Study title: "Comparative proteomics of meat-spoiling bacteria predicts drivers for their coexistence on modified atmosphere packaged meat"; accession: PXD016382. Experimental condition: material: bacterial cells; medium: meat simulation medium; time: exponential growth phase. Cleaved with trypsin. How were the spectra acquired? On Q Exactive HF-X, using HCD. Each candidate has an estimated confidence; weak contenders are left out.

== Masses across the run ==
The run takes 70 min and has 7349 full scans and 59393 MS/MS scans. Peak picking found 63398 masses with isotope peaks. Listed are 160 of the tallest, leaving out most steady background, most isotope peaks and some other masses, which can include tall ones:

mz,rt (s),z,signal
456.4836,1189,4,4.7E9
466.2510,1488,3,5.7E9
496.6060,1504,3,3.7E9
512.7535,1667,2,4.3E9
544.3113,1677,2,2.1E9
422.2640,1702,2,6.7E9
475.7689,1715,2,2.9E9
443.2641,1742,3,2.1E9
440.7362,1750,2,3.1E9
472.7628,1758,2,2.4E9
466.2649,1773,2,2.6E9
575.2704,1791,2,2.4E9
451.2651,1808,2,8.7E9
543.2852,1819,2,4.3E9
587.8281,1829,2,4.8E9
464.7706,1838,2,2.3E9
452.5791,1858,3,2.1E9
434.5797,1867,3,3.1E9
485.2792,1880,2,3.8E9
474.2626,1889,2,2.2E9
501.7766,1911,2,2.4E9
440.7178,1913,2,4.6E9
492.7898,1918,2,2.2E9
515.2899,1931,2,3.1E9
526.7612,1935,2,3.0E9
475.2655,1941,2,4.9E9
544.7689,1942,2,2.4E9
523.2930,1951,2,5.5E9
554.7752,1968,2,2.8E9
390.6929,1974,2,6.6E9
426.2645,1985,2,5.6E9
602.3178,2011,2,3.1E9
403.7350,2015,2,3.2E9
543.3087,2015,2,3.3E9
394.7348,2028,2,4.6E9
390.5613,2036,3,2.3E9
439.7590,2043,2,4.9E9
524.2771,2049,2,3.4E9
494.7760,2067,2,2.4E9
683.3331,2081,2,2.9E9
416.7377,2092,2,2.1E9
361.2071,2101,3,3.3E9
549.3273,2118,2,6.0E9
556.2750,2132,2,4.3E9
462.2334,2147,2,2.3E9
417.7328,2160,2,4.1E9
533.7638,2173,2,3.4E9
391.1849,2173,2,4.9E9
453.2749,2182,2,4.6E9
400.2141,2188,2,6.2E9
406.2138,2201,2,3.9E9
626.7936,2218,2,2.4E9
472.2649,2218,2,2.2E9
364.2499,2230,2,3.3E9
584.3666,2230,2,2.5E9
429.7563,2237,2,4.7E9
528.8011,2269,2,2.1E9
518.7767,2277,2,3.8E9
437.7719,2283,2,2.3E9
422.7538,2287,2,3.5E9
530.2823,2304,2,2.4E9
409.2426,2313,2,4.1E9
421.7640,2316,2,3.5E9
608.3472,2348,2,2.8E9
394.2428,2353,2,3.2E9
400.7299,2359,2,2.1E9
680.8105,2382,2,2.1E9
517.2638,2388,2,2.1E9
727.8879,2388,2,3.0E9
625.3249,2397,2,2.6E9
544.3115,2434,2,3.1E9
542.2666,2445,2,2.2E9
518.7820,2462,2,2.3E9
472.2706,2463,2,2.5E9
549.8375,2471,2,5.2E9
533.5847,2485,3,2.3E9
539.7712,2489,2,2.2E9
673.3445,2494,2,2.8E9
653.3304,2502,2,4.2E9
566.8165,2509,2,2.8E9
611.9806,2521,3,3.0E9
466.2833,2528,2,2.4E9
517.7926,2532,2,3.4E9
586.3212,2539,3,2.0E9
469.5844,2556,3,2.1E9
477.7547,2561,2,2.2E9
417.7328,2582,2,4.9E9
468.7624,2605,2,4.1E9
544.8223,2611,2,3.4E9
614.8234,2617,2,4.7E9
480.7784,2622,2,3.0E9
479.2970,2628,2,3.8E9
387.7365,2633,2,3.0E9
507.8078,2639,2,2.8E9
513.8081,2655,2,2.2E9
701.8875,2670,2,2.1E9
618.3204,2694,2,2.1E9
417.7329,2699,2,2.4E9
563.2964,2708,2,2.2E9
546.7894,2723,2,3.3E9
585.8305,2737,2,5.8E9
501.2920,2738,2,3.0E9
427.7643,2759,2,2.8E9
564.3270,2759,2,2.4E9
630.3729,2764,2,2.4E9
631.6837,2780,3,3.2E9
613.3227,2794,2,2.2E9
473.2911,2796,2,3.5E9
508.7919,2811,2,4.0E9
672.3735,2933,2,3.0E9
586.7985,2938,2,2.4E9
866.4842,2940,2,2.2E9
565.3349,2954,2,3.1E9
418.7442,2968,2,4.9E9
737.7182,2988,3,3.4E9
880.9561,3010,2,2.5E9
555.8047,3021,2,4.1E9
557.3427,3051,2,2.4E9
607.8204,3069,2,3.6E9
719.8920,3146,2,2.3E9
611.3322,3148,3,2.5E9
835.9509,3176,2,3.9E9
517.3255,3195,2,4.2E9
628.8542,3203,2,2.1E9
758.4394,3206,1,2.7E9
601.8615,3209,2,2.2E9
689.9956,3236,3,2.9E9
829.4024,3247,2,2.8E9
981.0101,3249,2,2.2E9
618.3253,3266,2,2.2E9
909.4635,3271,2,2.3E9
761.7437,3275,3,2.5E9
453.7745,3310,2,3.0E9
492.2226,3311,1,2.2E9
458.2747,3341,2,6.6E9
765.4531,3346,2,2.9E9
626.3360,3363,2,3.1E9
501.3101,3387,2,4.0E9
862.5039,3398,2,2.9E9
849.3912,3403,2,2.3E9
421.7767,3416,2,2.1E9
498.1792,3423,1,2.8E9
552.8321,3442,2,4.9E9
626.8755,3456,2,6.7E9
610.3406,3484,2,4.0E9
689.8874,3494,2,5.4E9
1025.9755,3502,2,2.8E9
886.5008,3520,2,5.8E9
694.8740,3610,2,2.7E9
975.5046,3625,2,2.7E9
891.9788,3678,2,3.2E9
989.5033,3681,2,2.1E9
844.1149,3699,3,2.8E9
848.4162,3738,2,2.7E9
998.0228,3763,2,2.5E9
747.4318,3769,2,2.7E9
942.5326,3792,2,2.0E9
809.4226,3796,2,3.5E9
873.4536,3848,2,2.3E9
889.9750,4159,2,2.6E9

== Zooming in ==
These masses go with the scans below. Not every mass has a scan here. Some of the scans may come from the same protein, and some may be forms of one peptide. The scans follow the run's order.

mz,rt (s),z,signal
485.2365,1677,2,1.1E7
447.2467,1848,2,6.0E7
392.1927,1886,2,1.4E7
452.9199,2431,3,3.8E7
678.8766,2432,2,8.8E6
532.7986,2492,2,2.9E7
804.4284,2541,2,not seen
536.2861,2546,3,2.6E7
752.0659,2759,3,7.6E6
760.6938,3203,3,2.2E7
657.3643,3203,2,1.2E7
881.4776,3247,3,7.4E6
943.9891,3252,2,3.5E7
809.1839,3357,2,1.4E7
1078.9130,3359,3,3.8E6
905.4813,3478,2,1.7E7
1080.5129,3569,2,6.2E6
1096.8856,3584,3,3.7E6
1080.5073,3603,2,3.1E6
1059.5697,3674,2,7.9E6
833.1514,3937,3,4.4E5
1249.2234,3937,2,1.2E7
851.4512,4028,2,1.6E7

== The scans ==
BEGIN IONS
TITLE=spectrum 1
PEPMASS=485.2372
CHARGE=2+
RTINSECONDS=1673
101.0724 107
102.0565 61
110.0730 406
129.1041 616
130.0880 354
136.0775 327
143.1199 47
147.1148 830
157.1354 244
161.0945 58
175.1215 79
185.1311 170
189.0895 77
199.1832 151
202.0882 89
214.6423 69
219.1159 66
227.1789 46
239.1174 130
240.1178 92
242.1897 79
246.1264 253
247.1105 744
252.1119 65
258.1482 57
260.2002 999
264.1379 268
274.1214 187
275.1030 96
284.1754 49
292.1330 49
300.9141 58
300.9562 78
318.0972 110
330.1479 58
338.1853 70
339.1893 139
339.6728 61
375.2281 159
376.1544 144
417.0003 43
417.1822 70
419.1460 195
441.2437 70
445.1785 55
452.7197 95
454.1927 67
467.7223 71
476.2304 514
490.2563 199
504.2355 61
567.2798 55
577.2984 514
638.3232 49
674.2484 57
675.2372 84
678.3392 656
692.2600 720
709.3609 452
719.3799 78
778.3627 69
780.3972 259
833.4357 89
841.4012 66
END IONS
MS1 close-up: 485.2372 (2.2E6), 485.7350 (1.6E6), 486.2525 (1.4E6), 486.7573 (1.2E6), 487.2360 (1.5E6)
Identified fragments:
y1 +K 147.1148
y2 +I 260.2002
y3 +D 375.2281
y4 +D 490.2563
y6 +TS 678.3392
y6^2 339.6728
y7 +Y 841.4012
b2 +QY 292.1330
y1-H2O 129.1041
y1-NH3 130.0880
y2-H2O 242.1897
b2-H2O 274.1214
b2-NH3 275.1030
b3-NH3 376.1544
b6-H2O 692.2600
a1 101.0724
a2 264.1379
parent-H2O^2 476.2304
internal TS-CO 161.0945
internal TS 189.0895
internal SDD 318.0972
internal TSDD 419.1460
immonium Y 136.0775
Proposed sequence: QYTSDDIK
Match confidence: high

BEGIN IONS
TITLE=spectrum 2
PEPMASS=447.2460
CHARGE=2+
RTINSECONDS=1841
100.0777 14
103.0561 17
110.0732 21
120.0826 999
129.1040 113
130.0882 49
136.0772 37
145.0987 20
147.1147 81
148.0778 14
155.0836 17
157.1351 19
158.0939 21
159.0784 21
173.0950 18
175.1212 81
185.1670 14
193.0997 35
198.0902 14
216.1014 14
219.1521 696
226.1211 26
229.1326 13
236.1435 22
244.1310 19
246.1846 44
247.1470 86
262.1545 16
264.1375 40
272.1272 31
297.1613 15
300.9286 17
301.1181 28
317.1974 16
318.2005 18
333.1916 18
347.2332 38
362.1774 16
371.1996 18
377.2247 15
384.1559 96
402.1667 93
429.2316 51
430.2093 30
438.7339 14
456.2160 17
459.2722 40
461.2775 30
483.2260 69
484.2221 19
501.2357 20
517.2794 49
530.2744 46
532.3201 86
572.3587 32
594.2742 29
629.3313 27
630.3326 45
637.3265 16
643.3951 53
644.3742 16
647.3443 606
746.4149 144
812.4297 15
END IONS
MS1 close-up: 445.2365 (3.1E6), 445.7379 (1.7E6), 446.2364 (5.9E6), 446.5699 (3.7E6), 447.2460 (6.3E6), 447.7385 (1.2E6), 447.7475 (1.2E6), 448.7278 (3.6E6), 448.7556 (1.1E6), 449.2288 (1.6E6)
Identified fragments:
y1 +K 147.1147
y2 +V 246.1846
y3 +T 347.2332
y4 +N 461.2775
y5 +A 532.3201
y6 +D 647.3443
y7 +V 746.4149
b2 +FV 247.1470
b3 +D 362.1774
y1-H2O 129.1040
y1-NH3 130.0882
y6-H2O 629.3313
a2 219.1521
parent-NH3^2 438.7339
internal NT-H2O 198.0902
internal NT 216.1014
internal DAN 301.1181
internal DANT 402.1667
immonium F 120.0826
Proposed sequence: FVDANTVK
Match confidence: high

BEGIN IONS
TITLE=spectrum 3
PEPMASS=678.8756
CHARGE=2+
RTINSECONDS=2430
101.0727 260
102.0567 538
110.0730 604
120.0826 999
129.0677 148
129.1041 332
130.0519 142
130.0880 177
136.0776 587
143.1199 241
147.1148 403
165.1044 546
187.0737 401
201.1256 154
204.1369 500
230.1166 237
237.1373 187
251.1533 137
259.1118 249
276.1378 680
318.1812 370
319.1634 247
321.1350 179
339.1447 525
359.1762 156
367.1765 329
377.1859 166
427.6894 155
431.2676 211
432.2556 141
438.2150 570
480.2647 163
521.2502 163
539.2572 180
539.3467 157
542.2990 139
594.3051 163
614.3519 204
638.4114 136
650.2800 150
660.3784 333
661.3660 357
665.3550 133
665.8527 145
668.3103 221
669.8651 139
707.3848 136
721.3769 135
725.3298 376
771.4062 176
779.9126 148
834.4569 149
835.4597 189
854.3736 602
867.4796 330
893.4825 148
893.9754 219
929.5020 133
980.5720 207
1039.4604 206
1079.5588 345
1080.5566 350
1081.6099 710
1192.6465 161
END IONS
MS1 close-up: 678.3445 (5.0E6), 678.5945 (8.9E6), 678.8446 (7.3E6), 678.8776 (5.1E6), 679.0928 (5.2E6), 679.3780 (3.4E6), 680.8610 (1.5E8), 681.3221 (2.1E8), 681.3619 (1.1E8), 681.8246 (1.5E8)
Identified fragments:
y1 +K 147.1148
y6 638.4114
y8 +ND 867.4796
y9 +L 980.5720
y10 +T 1081.6099
b2 +FQ 276.1378
b3 +T 377.1859
y1-H2O 129.1041
y1-NH3 130.0880
y11-NH3 1192.6465
b2-NH3 259.1118
b3-H2O 359.1762
parent-H2O^2 669.8651
immonium Q 101.0727
immonium H 110.0730
immonium F 120.0826
Proposed sequence: FQTLNDVHAAIK
Match confidence: fairly high
Another precursor seems to contribute: NSHVTEGEAGGITQHIGAYQTQLNGK, charge 4, m/z 678.34; its peaks: y2 204.1369, y3 318.1812, b3 339.1447, y4 431.2676, b4 438.2150, y6 660.3784, b6 668.3103, b7 725.3298, b8 854.3736, b11 1039.4604, y10 1079.5588

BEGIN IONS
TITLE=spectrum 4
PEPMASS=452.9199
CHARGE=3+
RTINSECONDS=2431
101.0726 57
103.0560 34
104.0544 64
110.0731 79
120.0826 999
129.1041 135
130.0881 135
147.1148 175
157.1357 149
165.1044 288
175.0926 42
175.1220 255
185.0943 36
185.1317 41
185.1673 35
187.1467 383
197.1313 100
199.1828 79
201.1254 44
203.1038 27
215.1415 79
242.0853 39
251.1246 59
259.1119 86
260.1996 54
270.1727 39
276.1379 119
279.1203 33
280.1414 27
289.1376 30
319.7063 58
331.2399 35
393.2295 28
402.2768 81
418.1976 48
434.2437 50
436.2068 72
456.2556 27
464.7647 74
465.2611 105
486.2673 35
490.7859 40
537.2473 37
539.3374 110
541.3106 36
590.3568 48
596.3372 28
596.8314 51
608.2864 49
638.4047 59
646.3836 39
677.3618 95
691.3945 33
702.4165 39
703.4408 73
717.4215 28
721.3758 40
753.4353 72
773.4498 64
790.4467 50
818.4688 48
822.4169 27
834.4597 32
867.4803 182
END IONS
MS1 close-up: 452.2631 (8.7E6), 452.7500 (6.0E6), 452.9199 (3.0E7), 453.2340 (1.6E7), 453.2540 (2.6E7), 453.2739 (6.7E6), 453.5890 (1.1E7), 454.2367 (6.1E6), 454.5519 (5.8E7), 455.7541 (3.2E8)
Same neutral mass as scan 3, in a different charge state and at about the same time. Recurring here: scan 3's b2, y1, y6 and y8.
Identified fragments:
y1 +K 147.1148
y2 +I 260.1996
y3 +A 331.2399
y4 +A 402.2768
y5 +H 539.3374
y5^2 270.1727
y6 +V 638.4047
y6^2 319.7063
y7 +D 753.4353
y8 +N 867.4803
y8^2 434.2437
y9^2 +L 490.7859
y10^2 +T 541.3106
b2 +FQ 276.1379
y1-H2O 129.1041
y1-NH3 130.0881
y11-H2O^2 596.3372
y11-NH3^2 596.8314
b2-NH3 259.1119
internal AI-CO 157.1357
internal AI 185.1317
internal TL-CO 187.1467
internal TL-H2O 197.1313
internal TL 215.1415
internal HAAI 393.2295
immonium Q 101.0726
immonium H 110.0731
immonium F 120.0826
Proposed sequence: FQTLNDVHAAIK
Match confidence: high

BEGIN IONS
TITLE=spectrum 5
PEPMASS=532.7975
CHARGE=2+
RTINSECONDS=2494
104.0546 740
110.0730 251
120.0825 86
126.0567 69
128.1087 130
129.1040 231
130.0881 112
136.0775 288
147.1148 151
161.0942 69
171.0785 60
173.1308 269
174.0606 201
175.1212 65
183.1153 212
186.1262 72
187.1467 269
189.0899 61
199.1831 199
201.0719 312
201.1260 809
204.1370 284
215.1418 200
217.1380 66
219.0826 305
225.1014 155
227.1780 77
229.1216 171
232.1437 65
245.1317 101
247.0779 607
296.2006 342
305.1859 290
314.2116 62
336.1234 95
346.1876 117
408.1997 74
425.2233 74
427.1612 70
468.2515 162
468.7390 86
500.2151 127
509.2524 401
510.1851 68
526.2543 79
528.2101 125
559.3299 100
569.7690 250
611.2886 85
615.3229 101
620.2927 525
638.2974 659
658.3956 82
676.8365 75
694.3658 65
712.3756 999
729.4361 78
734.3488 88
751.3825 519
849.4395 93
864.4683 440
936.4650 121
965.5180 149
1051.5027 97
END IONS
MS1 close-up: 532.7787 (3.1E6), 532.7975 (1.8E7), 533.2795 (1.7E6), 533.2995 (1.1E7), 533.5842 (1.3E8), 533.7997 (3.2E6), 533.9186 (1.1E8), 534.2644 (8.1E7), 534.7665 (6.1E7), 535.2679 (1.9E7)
Identified fragments:
y1 +R 175.1212
y3 +GN 346.1876
y4 +Y 509.2524
y5 +E 638.2974
y6 +I 751.3825
y7 +L 864.4683
y8 +T 965.5180
b2 +VT 201.1260
b3 +L 314.2116
y5-H2O 620.2927
y6-NH3 734.3488
b2-H2O 183.1153
b3-H2O 296.2006
a2 173.1308
immonium Y 136.0775
Proposed sequence: VTLIEYGNR
Match confidence: high
Another precursor seems to contribute: MDITSDSHPFYTGK, charge 3, m/z 533.59; its peaks: y1 147.1148, y2 204.1370, b2 247.0779, y3 305.1859, y4 468.2515, y5 615.3229, y6 712.3756, y7 849.4395, y8 936.4650, y9 1051.5027

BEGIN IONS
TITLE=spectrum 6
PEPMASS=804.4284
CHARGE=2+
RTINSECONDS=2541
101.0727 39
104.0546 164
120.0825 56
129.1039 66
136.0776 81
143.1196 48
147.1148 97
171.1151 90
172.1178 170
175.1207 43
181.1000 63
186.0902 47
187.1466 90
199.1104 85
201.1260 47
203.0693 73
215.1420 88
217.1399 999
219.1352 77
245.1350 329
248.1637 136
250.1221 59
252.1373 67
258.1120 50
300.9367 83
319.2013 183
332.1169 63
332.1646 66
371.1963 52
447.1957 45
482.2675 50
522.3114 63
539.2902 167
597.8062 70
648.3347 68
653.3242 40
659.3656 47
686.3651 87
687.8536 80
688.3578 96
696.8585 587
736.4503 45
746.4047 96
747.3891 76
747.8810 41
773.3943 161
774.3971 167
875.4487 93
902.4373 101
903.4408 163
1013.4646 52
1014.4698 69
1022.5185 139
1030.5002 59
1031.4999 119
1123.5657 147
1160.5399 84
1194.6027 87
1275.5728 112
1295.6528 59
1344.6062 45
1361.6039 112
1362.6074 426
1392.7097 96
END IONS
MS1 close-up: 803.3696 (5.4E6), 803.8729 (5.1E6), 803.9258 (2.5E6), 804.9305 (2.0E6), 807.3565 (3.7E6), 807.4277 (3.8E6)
Identified fragments:
y1 +R 175.1207
y4 +YIA 522.3114
y5 +H 659.3656
y6 +S 746.4047
y7 +E 875.4487
y8 +F 1022.5185
y9 +T 1123.5657
y10 +A 1194.6027
y10^2 597.8062
y11 +T 1295.6528
y11^2 648.3347
y12 +P 1392.7097
y12^2 696.8585
y13^2 +T 747.3891
b2 +LT 215.1420
y12-H2O^2 687.8536
a2 187.1466
internal TPTA 371.1963
immonium F 120.0825
immonium Y 136.0776
y12-H2O^2+i 688.3578
Proposed sequence: LTPTATFESHYIAR isolated at M+1
Match confidence: high

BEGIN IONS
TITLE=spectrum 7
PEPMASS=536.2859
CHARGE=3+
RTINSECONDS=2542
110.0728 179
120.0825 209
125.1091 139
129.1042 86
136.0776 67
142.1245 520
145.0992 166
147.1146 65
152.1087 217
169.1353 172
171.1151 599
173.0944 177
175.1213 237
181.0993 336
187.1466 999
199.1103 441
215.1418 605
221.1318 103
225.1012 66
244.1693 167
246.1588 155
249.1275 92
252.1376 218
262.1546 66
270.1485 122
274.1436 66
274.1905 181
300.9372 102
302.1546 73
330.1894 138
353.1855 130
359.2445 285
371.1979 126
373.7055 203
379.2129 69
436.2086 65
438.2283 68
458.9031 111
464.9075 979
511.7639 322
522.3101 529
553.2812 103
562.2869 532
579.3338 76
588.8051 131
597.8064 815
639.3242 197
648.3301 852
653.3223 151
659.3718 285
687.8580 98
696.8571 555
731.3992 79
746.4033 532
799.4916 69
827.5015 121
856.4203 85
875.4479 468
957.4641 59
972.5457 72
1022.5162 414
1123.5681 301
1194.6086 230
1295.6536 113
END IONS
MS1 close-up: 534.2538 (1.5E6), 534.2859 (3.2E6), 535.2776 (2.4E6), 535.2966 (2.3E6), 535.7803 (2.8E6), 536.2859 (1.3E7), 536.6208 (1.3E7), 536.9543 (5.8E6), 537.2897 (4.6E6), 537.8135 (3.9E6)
Identified fragments:
y1 +R 175.1213
y2 +A 246.1588
y3 +I 359.2445
y4 +Y 522.3101
y5 +H 659.3718
y5^2 330.1894
y6 +S 746.4033
y6^2 373.7055
y7 +E 875.4479
y7^2 438.2283
y8 +F 1022.5162
y8^2 511.7639
y9 +T 1123.5681
y9^2 562.2869
y10 +A 1194.6086
y10^2 597.8064
y11 +T 1295.6536
y11^2 648.3301
y12^2 +P 696.8571
y12^3 464.9075
b2 +LT 215.1418
y9-H2O^2 553.2812
y10-H2O^2 588.8051
y11-H2O^2 639.3242
y12-H2O^2 687.8580
a2 187.1466
internal TA-CO 145.0992
internal TP-CO 171.1151
internal TA 173.0944
internal TP-H2O 181.0993
internal TP 199.1103
internal TF-CO 221.1318
internal SH 225.1012
internal TF 249.1275
internal PTA-H2O 252.1376
internal PTA 270.1485
internal TAT 274.1436
internal TPTA 371.1979
immonium H 110.0728
immonium F 120.0825
immonium Y 136.0776
Proposed sequence: LTPTATFESHYIAR
Match confidence: high

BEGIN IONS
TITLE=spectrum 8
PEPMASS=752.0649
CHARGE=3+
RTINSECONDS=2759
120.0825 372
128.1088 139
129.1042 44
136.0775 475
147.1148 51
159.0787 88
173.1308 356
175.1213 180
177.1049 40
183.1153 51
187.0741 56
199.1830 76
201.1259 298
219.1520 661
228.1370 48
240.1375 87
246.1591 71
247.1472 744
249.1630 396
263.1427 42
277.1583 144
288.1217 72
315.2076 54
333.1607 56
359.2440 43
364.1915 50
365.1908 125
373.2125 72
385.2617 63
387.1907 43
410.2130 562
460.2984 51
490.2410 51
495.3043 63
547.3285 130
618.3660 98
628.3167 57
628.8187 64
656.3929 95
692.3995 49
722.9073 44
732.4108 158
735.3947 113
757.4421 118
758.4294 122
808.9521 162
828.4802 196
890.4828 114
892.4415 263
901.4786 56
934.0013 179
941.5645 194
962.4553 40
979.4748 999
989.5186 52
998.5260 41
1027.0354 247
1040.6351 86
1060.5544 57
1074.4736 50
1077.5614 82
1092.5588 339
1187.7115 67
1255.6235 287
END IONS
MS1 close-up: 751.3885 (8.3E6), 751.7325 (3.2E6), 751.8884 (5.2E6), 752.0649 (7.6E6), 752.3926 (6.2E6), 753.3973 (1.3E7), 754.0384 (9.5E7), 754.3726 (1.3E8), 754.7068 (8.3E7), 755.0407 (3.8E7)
Identified fragments:
y1 +K 147.1148
y3 +PA 315.2076
y6 +GQR 656.3929
y7 +T 757.4421
y8 +A 828.4802
y9 +I 941.5645
y10 +V 1040.6351
y11 +F 1187.7115
y13^2 +EQ 722.9073
y14^2 +A 758.4294
y15^2 +T 808.9521
y16^2 +Y 890.4828
y17^2 +S 934.0013
y18^2 +E 998.5260
y19^2 +G 1027.0354
y20^2 +T 1077.5614
b2 +VT 201.1259
b4 +GE 387.1907
y1-H2O 129.1042
y18-H2O^2 989.5186
b2-H2O 183.1153
b3-H2O 240.1375
a2 173.1308
internal TGE 288.1217
immonium F 120.0825
immonium Y 136.0775
Proposed sequence: VTGESYTAEQFVIATGQRPAK isolated at M+1
Match confidence: high

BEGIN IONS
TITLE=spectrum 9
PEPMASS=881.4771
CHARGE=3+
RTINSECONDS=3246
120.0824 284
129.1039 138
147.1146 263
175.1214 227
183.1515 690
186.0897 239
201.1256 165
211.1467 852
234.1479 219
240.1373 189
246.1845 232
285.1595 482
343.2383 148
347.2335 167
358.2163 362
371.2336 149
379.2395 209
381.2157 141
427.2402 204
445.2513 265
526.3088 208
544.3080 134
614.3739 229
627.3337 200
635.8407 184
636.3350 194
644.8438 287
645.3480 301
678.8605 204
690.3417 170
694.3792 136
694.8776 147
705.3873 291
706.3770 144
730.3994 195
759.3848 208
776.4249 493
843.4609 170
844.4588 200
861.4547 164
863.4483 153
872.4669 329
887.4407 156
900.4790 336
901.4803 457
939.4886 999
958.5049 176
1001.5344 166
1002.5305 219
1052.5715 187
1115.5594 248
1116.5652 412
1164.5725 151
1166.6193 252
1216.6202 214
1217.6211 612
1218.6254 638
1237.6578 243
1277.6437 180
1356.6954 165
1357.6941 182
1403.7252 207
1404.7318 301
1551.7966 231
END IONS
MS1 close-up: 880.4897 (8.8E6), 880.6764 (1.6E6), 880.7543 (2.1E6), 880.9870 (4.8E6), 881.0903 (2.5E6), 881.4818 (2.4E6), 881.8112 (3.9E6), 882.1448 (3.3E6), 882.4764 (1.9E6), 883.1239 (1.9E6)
Identified fragments:
y1 +K 147.1146
y2 +S 234.1479
y3 +I 347.2335
y7 705.3873
y8 +A 776.4249
y9 +Y 939.4886
y10 +I 1052.5715
y11 +N 1166.6193
y12 +A 1237.6578
b2 +QG 186.0897
b3 +V 285.1595
b8 863.4483
y1-H2O 129.1039
y5-NH3 544.3080
b4-NH3 381.2157
b12-H2O^2 644.8438
b13-H2O^2 694.3792
b13-NH3^2 694.8776
b16-H2O^2 843.4609
b12-H2O^2+i 645.3480
Proposed sequence: QGVLVDNHLQTTVANIYASGDVISK
Match confidence: high

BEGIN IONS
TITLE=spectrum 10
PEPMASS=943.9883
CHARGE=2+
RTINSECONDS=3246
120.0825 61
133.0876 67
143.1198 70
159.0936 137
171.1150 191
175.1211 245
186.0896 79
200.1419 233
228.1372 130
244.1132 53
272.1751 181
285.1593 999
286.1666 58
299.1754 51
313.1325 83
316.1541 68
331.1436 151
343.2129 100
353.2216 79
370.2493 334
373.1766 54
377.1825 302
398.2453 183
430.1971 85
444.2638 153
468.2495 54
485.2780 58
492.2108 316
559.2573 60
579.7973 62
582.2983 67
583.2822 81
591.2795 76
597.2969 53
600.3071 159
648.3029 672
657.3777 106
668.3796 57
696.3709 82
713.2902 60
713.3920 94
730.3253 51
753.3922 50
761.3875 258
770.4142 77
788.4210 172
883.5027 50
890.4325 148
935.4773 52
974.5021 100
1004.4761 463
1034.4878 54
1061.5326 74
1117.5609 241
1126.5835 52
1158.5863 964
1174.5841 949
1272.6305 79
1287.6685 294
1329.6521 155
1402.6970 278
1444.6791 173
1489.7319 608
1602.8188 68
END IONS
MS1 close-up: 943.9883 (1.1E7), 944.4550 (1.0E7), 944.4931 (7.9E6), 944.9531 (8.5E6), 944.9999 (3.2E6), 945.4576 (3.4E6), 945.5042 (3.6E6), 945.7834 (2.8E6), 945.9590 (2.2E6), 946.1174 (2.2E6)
Identified fragments:
y1 +R 175.1211
y3 +SD 377.1825
y4 +D 492.2108
y5 +V 591.2795
y6 +G 648.3029
y7 +I 761.3875
y8 +E 890.4325
y9 +N 1004.4761
y10 +L 1117.5609
y11 +G 1174.5841
y12 +L 1287.6685
y13 +D 1402.6970
y14 +S 1489.7319
y15 +I 1602.8188
b2 +VA 171.1150
b3 +N 285.1593
b4 +I 398.2453
b5 +S 485.2780
b6 +D 600.3071
b7 +L 713.3920
b8 +G 770.4142
b9 +L 883.5027
b11 +NE 1126.5835
b5-NH3 468.2495
b6-H2O 582.2983
b6-NH3 583.2822
b7-NH3 696.3709
b8-NH3 753.3922
a2 143.1198
a4 370.2493
parent-NH3^2 935.4773
internal AN 186.0896
internal NI-CO 200.1419
internal NI 228.1372
internal ANI 299.1754
internal ISD 316.1541
internal SDLG 373.1766
internal NISD 430.1971
Proposed sequence: VANISDLGLNEIGVDSDR
Match confidence: high

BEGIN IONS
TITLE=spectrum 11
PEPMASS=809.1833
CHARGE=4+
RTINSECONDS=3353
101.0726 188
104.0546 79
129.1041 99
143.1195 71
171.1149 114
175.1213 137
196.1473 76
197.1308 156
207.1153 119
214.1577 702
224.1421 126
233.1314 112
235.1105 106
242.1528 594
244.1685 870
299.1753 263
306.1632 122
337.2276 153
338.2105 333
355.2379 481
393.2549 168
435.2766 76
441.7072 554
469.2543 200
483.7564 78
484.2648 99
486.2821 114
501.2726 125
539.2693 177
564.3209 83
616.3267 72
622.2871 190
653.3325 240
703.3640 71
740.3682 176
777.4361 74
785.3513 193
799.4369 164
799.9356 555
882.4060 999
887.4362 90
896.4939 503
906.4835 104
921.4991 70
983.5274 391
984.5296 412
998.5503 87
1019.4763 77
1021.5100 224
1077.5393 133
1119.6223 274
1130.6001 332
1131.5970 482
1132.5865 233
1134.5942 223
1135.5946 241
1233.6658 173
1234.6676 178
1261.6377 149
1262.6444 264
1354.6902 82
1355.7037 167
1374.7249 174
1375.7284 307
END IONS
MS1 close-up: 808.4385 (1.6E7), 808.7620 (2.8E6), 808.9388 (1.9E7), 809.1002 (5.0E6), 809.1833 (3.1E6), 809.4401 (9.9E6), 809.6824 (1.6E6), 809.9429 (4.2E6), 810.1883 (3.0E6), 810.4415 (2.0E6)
Identified fragments:
y1 +R 175.1213
y2 +M 306.1632
y5 +GQM 622.2871
y6 +Y 785.3513
y7 +P 882.4060
y7^2 441.7072
b2 +VA 171.1149
b3 +Q 299.1753
b19^2 998.5503
b21^2 +IE 1119.6223
a2 143.1195
immonium Q 101.0726
immonium M 104.0546
Proposed sequence: VAQVGVTTTEADKRPDLTIIEIPYGQMMR isolated at M+1
Match confidence: fairly high

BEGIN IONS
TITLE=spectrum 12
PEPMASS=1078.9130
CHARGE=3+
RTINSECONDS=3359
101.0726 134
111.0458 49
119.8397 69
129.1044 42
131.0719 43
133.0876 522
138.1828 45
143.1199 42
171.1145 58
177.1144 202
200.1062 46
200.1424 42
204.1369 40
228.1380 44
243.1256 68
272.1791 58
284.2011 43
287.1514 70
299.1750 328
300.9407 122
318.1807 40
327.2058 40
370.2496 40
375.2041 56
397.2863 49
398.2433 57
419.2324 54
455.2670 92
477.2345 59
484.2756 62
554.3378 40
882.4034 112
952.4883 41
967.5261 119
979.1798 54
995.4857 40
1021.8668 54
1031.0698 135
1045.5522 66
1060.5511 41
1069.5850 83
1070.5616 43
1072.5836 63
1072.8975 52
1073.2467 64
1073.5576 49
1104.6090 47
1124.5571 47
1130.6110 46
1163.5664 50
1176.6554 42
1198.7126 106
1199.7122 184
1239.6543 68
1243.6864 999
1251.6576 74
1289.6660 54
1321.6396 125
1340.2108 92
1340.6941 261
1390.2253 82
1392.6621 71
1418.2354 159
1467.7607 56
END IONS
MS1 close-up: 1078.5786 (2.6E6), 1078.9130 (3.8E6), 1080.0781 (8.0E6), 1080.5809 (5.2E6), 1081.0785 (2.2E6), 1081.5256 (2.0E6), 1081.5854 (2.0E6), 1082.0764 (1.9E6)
Identified fragments:
y7 882.4034
y8 +I 995.4857
y17^2 1031.0698
y22^2 1289.6660
y23^2 +T 1340.2108
y25^2 +GV 1418.2354
y26^2 +V 1467.7607
b2 +VA 171.1145
b3 +Q 299.1750
b4 +V 398.2433
b5 +G 455.2670
b6 +V 554.3378
b26-NH3^2 1390.2253
a2 143.1199
a4 370.2496
immonium Q 101.0726
Proposed sequence: VAQVGVTTTEADKRPDLTIIEIPYGQMMR isolated at M+2
Match confidence: fairly high

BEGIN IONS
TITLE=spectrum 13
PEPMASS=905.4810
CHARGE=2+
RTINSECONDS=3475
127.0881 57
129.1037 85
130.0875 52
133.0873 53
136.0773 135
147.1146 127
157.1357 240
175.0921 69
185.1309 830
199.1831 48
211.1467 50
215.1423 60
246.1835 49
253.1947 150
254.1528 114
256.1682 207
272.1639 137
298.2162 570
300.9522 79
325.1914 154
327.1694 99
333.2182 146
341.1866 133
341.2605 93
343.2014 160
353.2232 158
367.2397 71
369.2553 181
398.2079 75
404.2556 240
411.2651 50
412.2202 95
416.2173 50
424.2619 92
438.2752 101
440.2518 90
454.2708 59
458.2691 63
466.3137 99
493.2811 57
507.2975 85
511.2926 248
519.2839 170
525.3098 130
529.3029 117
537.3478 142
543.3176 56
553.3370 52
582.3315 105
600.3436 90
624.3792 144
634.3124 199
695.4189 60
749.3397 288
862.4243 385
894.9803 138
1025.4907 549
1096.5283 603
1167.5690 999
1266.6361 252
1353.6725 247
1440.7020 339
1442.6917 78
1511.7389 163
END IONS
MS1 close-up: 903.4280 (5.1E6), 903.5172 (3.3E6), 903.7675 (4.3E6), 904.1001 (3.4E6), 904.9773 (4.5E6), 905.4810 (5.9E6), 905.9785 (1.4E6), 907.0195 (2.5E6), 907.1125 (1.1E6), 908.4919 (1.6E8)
Identified fragments:
y1 +K 147.1146
y2 +V 246.1835
y3 +S 333.2182
y4 +A 404.2556
y5 +D 519.2839
y6 +D 634.3124
y7 +D 749.3397
y8 +L 862.4243
y9 +Y 1025.4907
y10 +A 1096.5283
y11 +A 1167.5690
y12 +V 1266.6361
y13 +S 1353.6725
y14 +S 1440.7020
y15 +A 1511.7389
b2 +IA 185.1309
b3 +L 298.2162
b4 +A 369.2553
b6 +SS 543.3176
y1-H2O 129.1037
y1-NH3 130.0875
b5-H2O 438.2752
b6-H2O 525.3098
b7-H2O 624.3792
b8-H2O 695.4189
a2 157.1357
a4 341.2605
internal LAS-H2O 254.1528
internal ALA 256.1682
internal LAS 272.1639
internal ALAS 343.2014
immonium Y 136.0773
Proposed sequence: IALASSVAAYLDDDASVK isolated at M+1
Match confidence: high

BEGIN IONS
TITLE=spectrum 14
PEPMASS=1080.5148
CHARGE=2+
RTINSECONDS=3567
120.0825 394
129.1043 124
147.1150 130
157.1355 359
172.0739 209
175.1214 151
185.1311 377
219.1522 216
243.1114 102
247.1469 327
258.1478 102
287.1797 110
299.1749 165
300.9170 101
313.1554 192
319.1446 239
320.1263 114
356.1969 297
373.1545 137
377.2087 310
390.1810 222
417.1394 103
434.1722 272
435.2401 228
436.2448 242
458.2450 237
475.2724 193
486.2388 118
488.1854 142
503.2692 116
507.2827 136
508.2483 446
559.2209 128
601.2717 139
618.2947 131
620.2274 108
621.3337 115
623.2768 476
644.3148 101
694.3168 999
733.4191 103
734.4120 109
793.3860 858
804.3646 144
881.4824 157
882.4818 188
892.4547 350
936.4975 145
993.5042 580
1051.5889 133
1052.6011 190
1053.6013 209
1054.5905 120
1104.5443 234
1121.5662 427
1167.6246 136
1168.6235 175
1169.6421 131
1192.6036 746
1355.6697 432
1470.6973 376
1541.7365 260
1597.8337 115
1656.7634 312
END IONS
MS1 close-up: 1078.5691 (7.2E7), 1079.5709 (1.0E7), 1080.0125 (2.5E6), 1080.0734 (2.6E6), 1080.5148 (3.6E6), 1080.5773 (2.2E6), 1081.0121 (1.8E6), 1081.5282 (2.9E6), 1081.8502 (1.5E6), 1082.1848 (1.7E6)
Identified fragments:
y1 +K 147.1150
y3 +TE 377.2087
y4 +M 508.2483
y5 +D 623.2768
y6 +A 694.3168
y7 +V 793.3860
y8 +V 892.4547
y9 +T 993.5042
y10 +Q 1121.5662
y11 +A 1192.6036
y12 +Y 1355.6697
y13 +D 1470.6973
y14 +A 1541.7365
y15 +D 1656.7634
b2 +AL 185.1311
b3 +N 299.1749
b4 +G 356.1969
b5 +F 503.2692
b6 +D 618.2947
b8 +AD 804.3646
y1-H2O 129.1043
y2-H2O 258.1478
y10-NH3 1104.5443
b5-NH3 486.2388
b6-NH3 601.2717
a2 157.1355
a5 475.2724
internal NG 172.0739
internal NGF 319.1446
internal GFD 320.1263
internal NGFD 434.1722
immonium F 120.0825
Proposed sequence: ALNGFDADYAQTVVADMTEK isolated at M+1
Match confidence: high

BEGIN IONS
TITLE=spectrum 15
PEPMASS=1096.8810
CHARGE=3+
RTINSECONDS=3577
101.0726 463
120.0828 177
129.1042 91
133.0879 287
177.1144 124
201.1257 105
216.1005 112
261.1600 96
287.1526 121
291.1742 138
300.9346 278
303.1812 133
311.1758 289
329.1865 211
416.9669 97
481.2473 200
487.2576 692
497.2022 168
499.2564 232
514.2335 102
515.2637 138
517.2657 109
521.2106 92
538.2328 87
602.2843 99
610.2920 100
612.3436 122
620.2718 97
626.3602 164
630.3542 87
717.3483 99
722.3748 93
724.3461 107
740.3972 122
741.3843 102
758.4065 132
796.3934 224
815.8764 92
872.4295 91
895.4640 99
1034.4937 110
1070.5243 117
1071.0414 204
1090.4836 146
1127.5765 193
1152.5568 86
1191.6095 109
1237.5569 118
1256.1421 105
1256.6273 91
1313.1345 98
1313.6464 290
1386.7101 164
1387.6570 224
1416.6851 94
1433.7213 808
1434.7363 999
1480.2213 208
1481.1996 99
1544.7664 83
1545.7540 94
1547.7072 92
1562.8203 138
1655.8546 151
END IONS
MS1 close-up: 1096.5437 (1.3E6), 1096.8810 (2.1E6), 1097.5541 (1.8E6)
Identified fragments:
y2 +NK 261.1600
y4 +PE 487.2576
y5 +D 602.2843
y14^2 815.8764
y19^2 1071.0414
y20^2 +L 1127.5765
y21^2 +Q 1191.6095
y22^2 +E 1256.1421
y23^2 +D 1313.6464
y25^2 +WF 1480.2213
b2 +IS 201.1257
b3 +Q 329.1865
b4 +W 515.2637
y1-H2O 129.1042
b3-H2O 311.1758
immonium Q 101.0726
immonium F 120.0828
Proposed sequence: ISQWFDEQLANIVIAQN(+0.98)KVEENDDPENK isolated at M+1
Match confidence: low
Alternative assignments: ISQWFDEQLANIVIAQNKVEEN(+0.98)DDPENK isolated at M+1 [very low]; ISQWFDEQLANIVIAQ(+0.98)NKVEENDDPENK isolated at M+1 [very low]

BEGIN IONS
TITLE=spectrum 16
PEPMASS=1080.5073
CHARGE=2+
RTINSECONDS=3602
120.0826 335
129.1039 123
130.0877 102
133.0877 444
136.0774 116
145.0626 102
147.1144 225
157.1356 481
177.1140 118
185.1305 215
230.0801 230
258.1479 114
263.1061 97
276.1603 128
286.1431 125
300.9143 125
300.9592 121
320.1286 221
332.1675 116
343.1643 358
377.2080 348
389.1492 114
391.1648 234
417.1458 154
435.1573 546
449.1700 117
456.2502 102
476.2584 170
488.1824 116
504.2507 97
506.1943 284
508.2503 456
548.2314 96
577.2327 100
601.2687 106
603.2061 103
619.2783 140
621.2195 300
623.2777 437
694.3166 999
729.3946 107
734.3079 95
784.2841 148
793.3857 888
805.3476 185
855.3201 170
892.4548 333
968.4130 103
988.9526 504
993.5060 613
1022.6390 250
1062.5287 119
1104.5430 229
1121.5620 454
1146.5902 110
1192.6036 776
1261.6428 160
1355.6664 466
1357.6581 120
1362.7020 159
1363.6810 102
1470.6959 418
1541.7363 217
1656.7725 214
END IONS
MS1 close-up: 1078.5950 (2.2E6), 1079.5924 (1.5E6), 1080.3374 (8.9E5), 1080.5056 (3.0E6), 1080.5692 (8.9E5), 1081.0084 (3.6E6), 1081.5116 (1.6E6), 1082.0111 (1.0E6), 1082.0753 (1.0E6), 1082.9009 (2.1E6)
Identified fragments:
y1 +K 147.1144
y2 +E 276.1603
y3 +T 377.2080
y4 +M 508.2503
y5 +D 623.2777
y6 +A 694.3166
y7 +V 793.3857
y8 +V 892.4548
y9 +T 993.5060
y10 +Q 1121.5620
y11 +A 1192.6036
y12 +Y 1355.6664
y13 +D 1470.6959
y14 +A 1541.7363
y15 +D 1656.7725
b2 +AL 185.1305
b5 +N(+0.98)GF 504.2507
b6 +D 619.2783
b8 +AD 805.3476
b9 +Y 968.4130
y1-H2O 129.1039
y1-NH3 130.0877
y2-H2O 258.1479
y10-NH3 1104.5430
b6-H2O 601.2687
a2 157.1356
a5 476.2584
internal FD 263.1061
internal LN(+0.98)G 286.1431
internal N(+0.98)GF 320.1286
internal GFDA 391.1648
internal N(+0.98)GFD 435.1573
internal FDAD 449.1700
immonium F 120.0826
immonium Y 136.0774
Proposed sequence: ALN(+0.98)GFDADYAQTVVADMTEK
Match confidence: fairly high

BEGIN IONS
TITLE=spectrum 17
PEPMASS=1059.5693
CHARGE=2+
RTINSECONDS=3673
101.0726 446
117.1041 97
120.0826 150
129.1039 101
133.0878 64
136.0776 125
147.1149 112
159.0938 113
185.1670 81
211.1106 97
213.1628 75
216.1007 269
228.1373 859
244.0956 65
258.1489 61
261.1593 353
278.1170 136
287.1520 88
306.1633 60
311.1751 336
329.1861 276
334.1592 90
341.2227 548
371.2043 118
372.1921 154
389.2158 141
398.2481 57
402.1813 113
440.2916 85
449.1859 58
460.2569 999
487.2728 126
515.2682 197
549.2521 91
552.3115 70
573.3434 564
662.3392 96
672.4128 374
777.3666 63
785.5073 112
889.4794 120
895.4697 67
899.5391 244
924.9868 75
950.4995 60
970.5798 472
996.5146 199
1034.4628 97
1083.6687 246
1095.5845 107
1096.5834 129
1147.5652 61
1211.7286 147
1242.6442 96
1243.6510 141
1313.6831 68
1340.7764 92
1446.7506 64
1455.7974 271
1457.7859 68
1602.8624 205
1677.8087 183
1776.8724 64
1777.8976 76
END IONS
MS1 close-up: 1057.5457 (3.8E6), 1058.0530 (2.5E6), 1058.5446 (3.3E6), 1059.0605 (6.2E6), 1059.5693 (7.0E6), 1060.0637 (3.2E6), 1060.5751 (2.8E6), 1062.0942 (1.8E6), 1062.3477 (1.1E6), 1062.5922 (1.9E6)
Identified fragments:
y1 +K 147.1149
y2 +N 261.1593
y3 +Q 389.2158
y4 +A 460.2569
y5 +I 573.3434
y6 +V 672.4128
y8 +NI 899.5391
y9 +A 970.5798
y10 +L 1083.6687
y11 +Q 1211.7286
y12 +E 1340.7764
y13 +D 1455.7974
y14 +F 1602.8624
b3 +ISQ 329.1861
b4 +W 515.2682
b5 +F 662.3392
b6 +D 777.3666
b8 +EQ 1034.4628
b9 +L 1147.5652
y1-H2O 129.1039
y3-NH3 372.1921
y16-NH3^2 950.4995
b3-H2O 311.1751
a4 487.2728
internal IV-CO 185.1670
internal IV 213.1628
internal SQ 216.1007
internal NI 228.1373
internal WF-CO 306.1633
internal WF 334.1592
internal ANIV 398.2481
internal SQW 402.1813
internal NIVI 440.2916
internal WFD 449.1859
internal SQWF 549.2521
immonium Q 101.0726
immonium F 120.0826
immonium W 159.0938
Proposed sequence: ISQWFDEQLANIVIAQNK isolated at M+1
Match confidence: high

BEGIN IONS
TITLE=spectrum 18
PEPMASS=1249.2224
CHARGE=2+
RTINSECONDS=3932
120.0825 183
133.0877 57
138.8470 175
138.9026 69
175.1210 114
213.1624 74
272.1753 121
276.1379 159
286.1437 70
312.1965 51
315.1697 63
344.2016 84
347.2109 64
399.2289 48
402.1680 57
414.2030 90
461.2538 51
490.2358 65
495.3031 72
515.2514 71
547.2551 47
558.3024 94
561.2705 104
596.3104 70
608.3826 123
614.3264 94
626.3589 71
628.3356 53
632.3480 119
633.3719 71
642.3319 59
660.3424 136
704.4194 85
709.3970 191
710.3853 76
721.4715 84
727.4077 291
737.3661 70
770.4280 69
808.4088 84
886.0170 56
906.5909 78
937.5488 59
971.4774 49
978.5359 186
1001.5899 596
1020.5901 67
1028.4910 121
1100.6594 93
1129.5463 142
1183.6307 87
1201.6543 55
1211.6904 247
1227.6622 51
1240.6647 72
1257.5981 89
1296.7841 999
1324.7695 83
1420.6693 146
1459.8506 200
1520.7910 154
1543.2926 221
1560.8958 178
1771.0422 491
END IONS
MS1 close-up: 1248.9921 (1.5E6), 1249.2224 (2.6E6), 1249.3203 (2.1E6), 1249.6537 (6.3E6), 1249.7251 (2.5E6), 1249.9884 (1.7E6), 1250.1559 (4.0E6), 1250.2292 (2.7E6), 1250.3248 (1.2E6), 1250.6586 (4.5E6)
Identified fragments:
y1 +R 175.1210
y2 +P 272.1753
y6 704.4194
y9 +PTV 1001.5899
y10 +V 1100.6594
y12 +PV 1296.7841
y13 +Y 1459.8506
y14 +T 1560.8958
y16 +PI 1771.0422
y16^2 886.0170
b2 +VL 213.1624
b6 626.3589
b7 +T 727.4077
b9 +PI 937.5488
b11 +TY 1201.6543
b7-H2O 709.3970
b7-NH3 710.3853
b10-H2O 1020.5901
internal LGD 286.1437
internal TPI 312.1965
internal LLGD 399.2289
internal GDQT 402.1680
internal LGDQ 414.2030
immonium F 120.0825
Proposed sequence: VLLGDQTPITYPVVPTVAFTLPR
Match confidence: high

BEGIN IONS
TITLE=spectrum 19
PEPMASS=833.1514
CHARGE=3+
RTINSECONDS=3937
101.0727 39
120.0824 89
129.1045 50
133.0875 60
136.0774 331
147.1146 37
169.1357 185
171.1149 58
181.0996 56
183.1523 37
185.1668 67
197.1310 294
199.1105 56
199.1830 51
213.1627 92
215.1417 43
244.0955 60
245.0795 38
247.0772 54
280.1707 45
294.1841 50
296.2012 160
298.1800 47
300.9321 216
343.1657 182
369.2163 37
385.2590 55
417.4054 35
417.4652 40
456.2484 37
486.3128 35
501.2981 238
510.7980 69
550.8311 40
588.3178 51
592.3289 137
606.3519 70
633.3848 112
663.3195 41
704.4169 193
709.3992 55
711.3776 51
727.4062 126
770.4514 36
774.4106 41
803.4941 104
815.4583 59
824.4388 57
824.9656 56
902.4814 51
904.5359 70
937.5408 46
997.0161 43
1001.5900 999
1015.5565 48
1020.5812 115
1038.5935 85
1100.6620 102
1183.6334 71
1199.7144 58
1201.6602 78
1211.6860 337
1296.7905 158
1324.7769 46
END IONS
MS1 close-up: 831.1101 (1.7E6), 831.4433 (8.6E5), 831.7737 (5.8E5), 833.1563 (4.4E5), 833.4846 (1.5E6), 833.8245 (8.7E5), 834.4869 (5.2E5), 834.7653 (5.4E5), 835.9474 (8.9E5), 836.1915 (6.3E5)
Same neutral mass as scan 18, in a different charge state and at about the same time. Recurring here: scan 18's b2, b7, b9, b11, y6, y9, y10 and y12.
Identified fragments:
y3 +LPR 385.2590
y4 +T 486.3128
y5 +F 633.3848
y6 +A 704.4169
y7 +V 803.4941
y8 +T 904.5359
y9 +P 1001.5900
y9^2 501.2981
y10 +V 1100.6620
y10^2 550.8311
y11 +V 1199.7144
y12 +P 1296.7905
b2 +VL 213.1627
b7 727.4062
b9 +PI 937.5408
b10 +T 1038.5935
b11 +Y 1201.6602
b7-H2O 709.3992
b10-H2O 1020.5812
b11-H2O 1183.6334
a2 185.1668
internal PV-CO 169.1357
internal LG 171.1149
internal TP-H2O 181.0996
internal PV 197.1310
internal TP 199.1105
internal IT 215.1417
internal DQ 244.0955
internal VPT-H2O 280.1707
internal PVV 296.2012
internal VPT 298.1800
internal PTVA 369.2163
immonium Q 101.0727
immonium F 120.0824
immonium Y 136.0774
Proposed sequence: VLLGDQTPITYPVVPTVAFTLPR
Match confidence: high

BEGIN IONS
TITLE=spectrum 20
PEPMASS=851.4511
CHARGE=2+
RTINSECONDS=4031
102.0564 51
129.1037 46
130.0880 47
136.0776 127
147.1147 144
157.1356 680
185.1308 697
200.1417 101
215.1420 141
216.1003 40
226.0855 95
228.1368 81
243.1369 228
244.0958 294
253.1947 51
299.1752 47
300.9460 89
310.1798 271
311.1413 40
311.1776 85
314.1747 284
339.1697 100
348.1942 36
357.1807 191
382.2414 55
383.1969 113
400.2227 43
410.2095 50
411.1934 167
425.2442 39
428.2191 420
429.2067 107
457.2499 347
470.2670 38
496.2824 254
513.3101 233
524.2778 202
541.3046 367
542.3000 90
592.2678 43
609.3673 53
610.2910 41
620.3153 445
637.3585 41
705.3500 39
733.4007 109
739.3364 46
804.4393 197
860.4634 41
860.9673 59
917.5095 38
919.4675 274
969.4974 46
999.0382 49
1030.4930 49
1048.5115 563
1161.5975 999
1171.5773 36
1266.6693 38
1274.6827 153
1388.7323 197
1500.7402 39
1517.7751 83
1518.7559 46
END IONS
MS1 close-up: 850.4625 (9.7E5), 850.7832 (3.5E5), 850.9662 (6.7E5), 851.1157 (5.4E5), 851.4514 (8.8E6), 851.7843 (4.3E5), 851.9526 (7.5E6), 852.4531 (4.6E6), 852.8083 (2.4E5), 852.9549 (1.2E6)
Identified fragments:
y1 +K 147.1147
y2 +Y 310.1798
y3 +F 457.2499
y4 +Y 620.3153
y5 +I 733.4007
y6 +A 804.4393
y7 +D 919.4675
y8 +E 1048.5115
y9 +L 1161.5975
y10 +I 1274.6827
y11 +N 1388.7323
y12 +E 1517.7751
b2 +AL 185.1308
b3 +E 314.1747
b4 +N 428.2191
b5 +I 541.3046
b9 969.4974
y1-H2O 129.1037
y1-NH3 130.0880
y8-H2O 1030.4930
y12-NH3 1500.7402
b4-H2O 410.2095
b4-NH3 411.1934
b5-NH3 524.2778
b6-NH3 637.3585
a2 157.1356
a4 400.2227
a5 513.3101
internal NI-CO 200.1417
internal LE-CO 215.1420
internal EN-CO 216.1003
internal EN-H2O 226.0855
internal NI 228.1368
internal LE 243.1369
internal EN 244.0958
internal YF 311.1413
internal LEN-H2O 339.1697
internal AIY 348.1942
internal LEN 357.1807
internal LEDA 429.2067
internal LENI 470.2670
immonium E 102.0564
immonium Y 136.0776
Proposed sequence: ALENILEDAIYFYK
Match confidence: high

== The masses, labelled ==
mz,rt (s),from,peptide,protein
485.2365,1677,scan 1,QYTSDDIK,NAD(P)/FAD-dependent oxidoreductase (A0AB35FZC1)
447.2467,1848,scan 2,FVDANTVK,NAD(P)/FAD-dependent oxidoreductase (A0AB35FZC1)
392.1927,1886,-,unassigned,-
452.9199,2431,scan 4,FQTLNDVHAAIK,NAD(P)/FAD-dependent oxidoreductase (A0AB35FZC1)
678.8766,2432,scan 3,FQTLNDVHAAIK,NAD(P)/FAD-dependent oxidoreductase (A0AB35FZC1)
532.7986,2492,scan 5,VTLIEYGNR,NAD(P)/FAD-dependent oxidoreductase (A0AB35FZC1)
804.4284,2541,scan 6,LTPTATFESHYIAR isolated at M+1,NAD(P)/FAD-dependent oxidoreductase (A0AB35FZC1)
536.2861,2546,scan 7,LTPTATFESHYIAR,NAD(P)/FAD-dependent oxidoreductase (A0AB35FZC1)
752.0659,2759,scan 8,VTGESYTAEQFVIATGQRPAK isolated at M+1,NAD(P)/FAD-dependent oxidoreductase (A0AB35FZC1)
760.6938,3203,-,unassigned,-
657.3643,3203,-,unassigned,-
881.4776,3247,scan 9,QGVLVDNHLQTTVANIYASGDVISK,NAD(P)/FAD-dependent oxidoreductase (A0AB35FZC1)
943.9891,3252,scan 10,VANISDLGLNEIGVDSDR,NAD(P)/FAD-dependent oxidoreductase (A0AB35FZC1)
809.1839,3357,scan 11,VAQVGVTTTEADKRPDLTIIEIPYGQMMR isolated at M+1,NAD(P)/FAD-dependent oxidoreductase (A0AB35FZC1)
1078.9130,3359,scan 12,VAQVGVTTTEADKRPDLTIIEIPYGQMMR isolated at M+2,NAD(P)/FAD-dependent oxidoreductase (A0AB35FZC1)
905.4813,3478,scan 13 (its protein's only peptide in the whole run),IALASSVAAYLDDDASVK isolated at M+1,Uncharacterized protein (A0A9Q3SXB8) (rests on one peptide)
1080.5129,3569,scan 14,ALNGFDADYAQTVVADMTEK isolated at M+1,NAD(P)/FAD-dependent oxidoreductase (A0AB35FZC1)
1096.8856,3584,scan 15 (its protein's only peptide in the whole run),ISQWFDEQLANIVIAQN(+0.98)KVEENDDPENK isolated at M+1 (uncertain),Uncharacterized protein (A0A9Q3SXB8) (rests on one peptide)
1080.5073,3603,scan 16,ALN(+0.98)GFDADYAQTVVADMTEK,NAD(P)/FAD-dependent oxidoreductase (A0AB35FZC1)
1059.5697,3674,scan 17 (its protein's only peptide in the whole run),ISQWFDEQLANIVIAQNK isolated at M+1,Uncharacterized protein (A0A9Q3SXB8) (rests on one peptide)
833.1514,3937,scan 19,VLLGDQTPITYPVVPTVAFTLPR,a variant or close relative of NAD(P)/FAD-dependent oxidoreductase (A0AB35FZC1)
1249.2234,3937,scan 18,VLLGDQTPITYPVVPTVAFTLPR,a variant or close relative of NAD(P)/FAD-dependent oxidoreductase (A0AB35FZC1)
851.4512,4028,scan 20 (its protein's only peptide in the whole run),ALENILEDAIYFYK,Uncharacterized protein (A0A9Q3SXB8) (rests on one peptide)

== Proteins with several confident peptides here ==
- Scans 1, 2, 3, 4, 5, 6, 7, 8, 9, 10, 11, 12, 14, 16, 18 and 19: 11 peptides of NAD(P)/FAD-dependent oxidoreductase (KII88_05290, A0AB35FZC1) or of its close relatives.
- Scans 13, 15, 17 and 20: 4 peptides of Uncharacterized protein (KIJ12_01340, A0A9Q3SXB8). These scans cover residues 8-21, 114-131 and 134-161 of its 165 residues.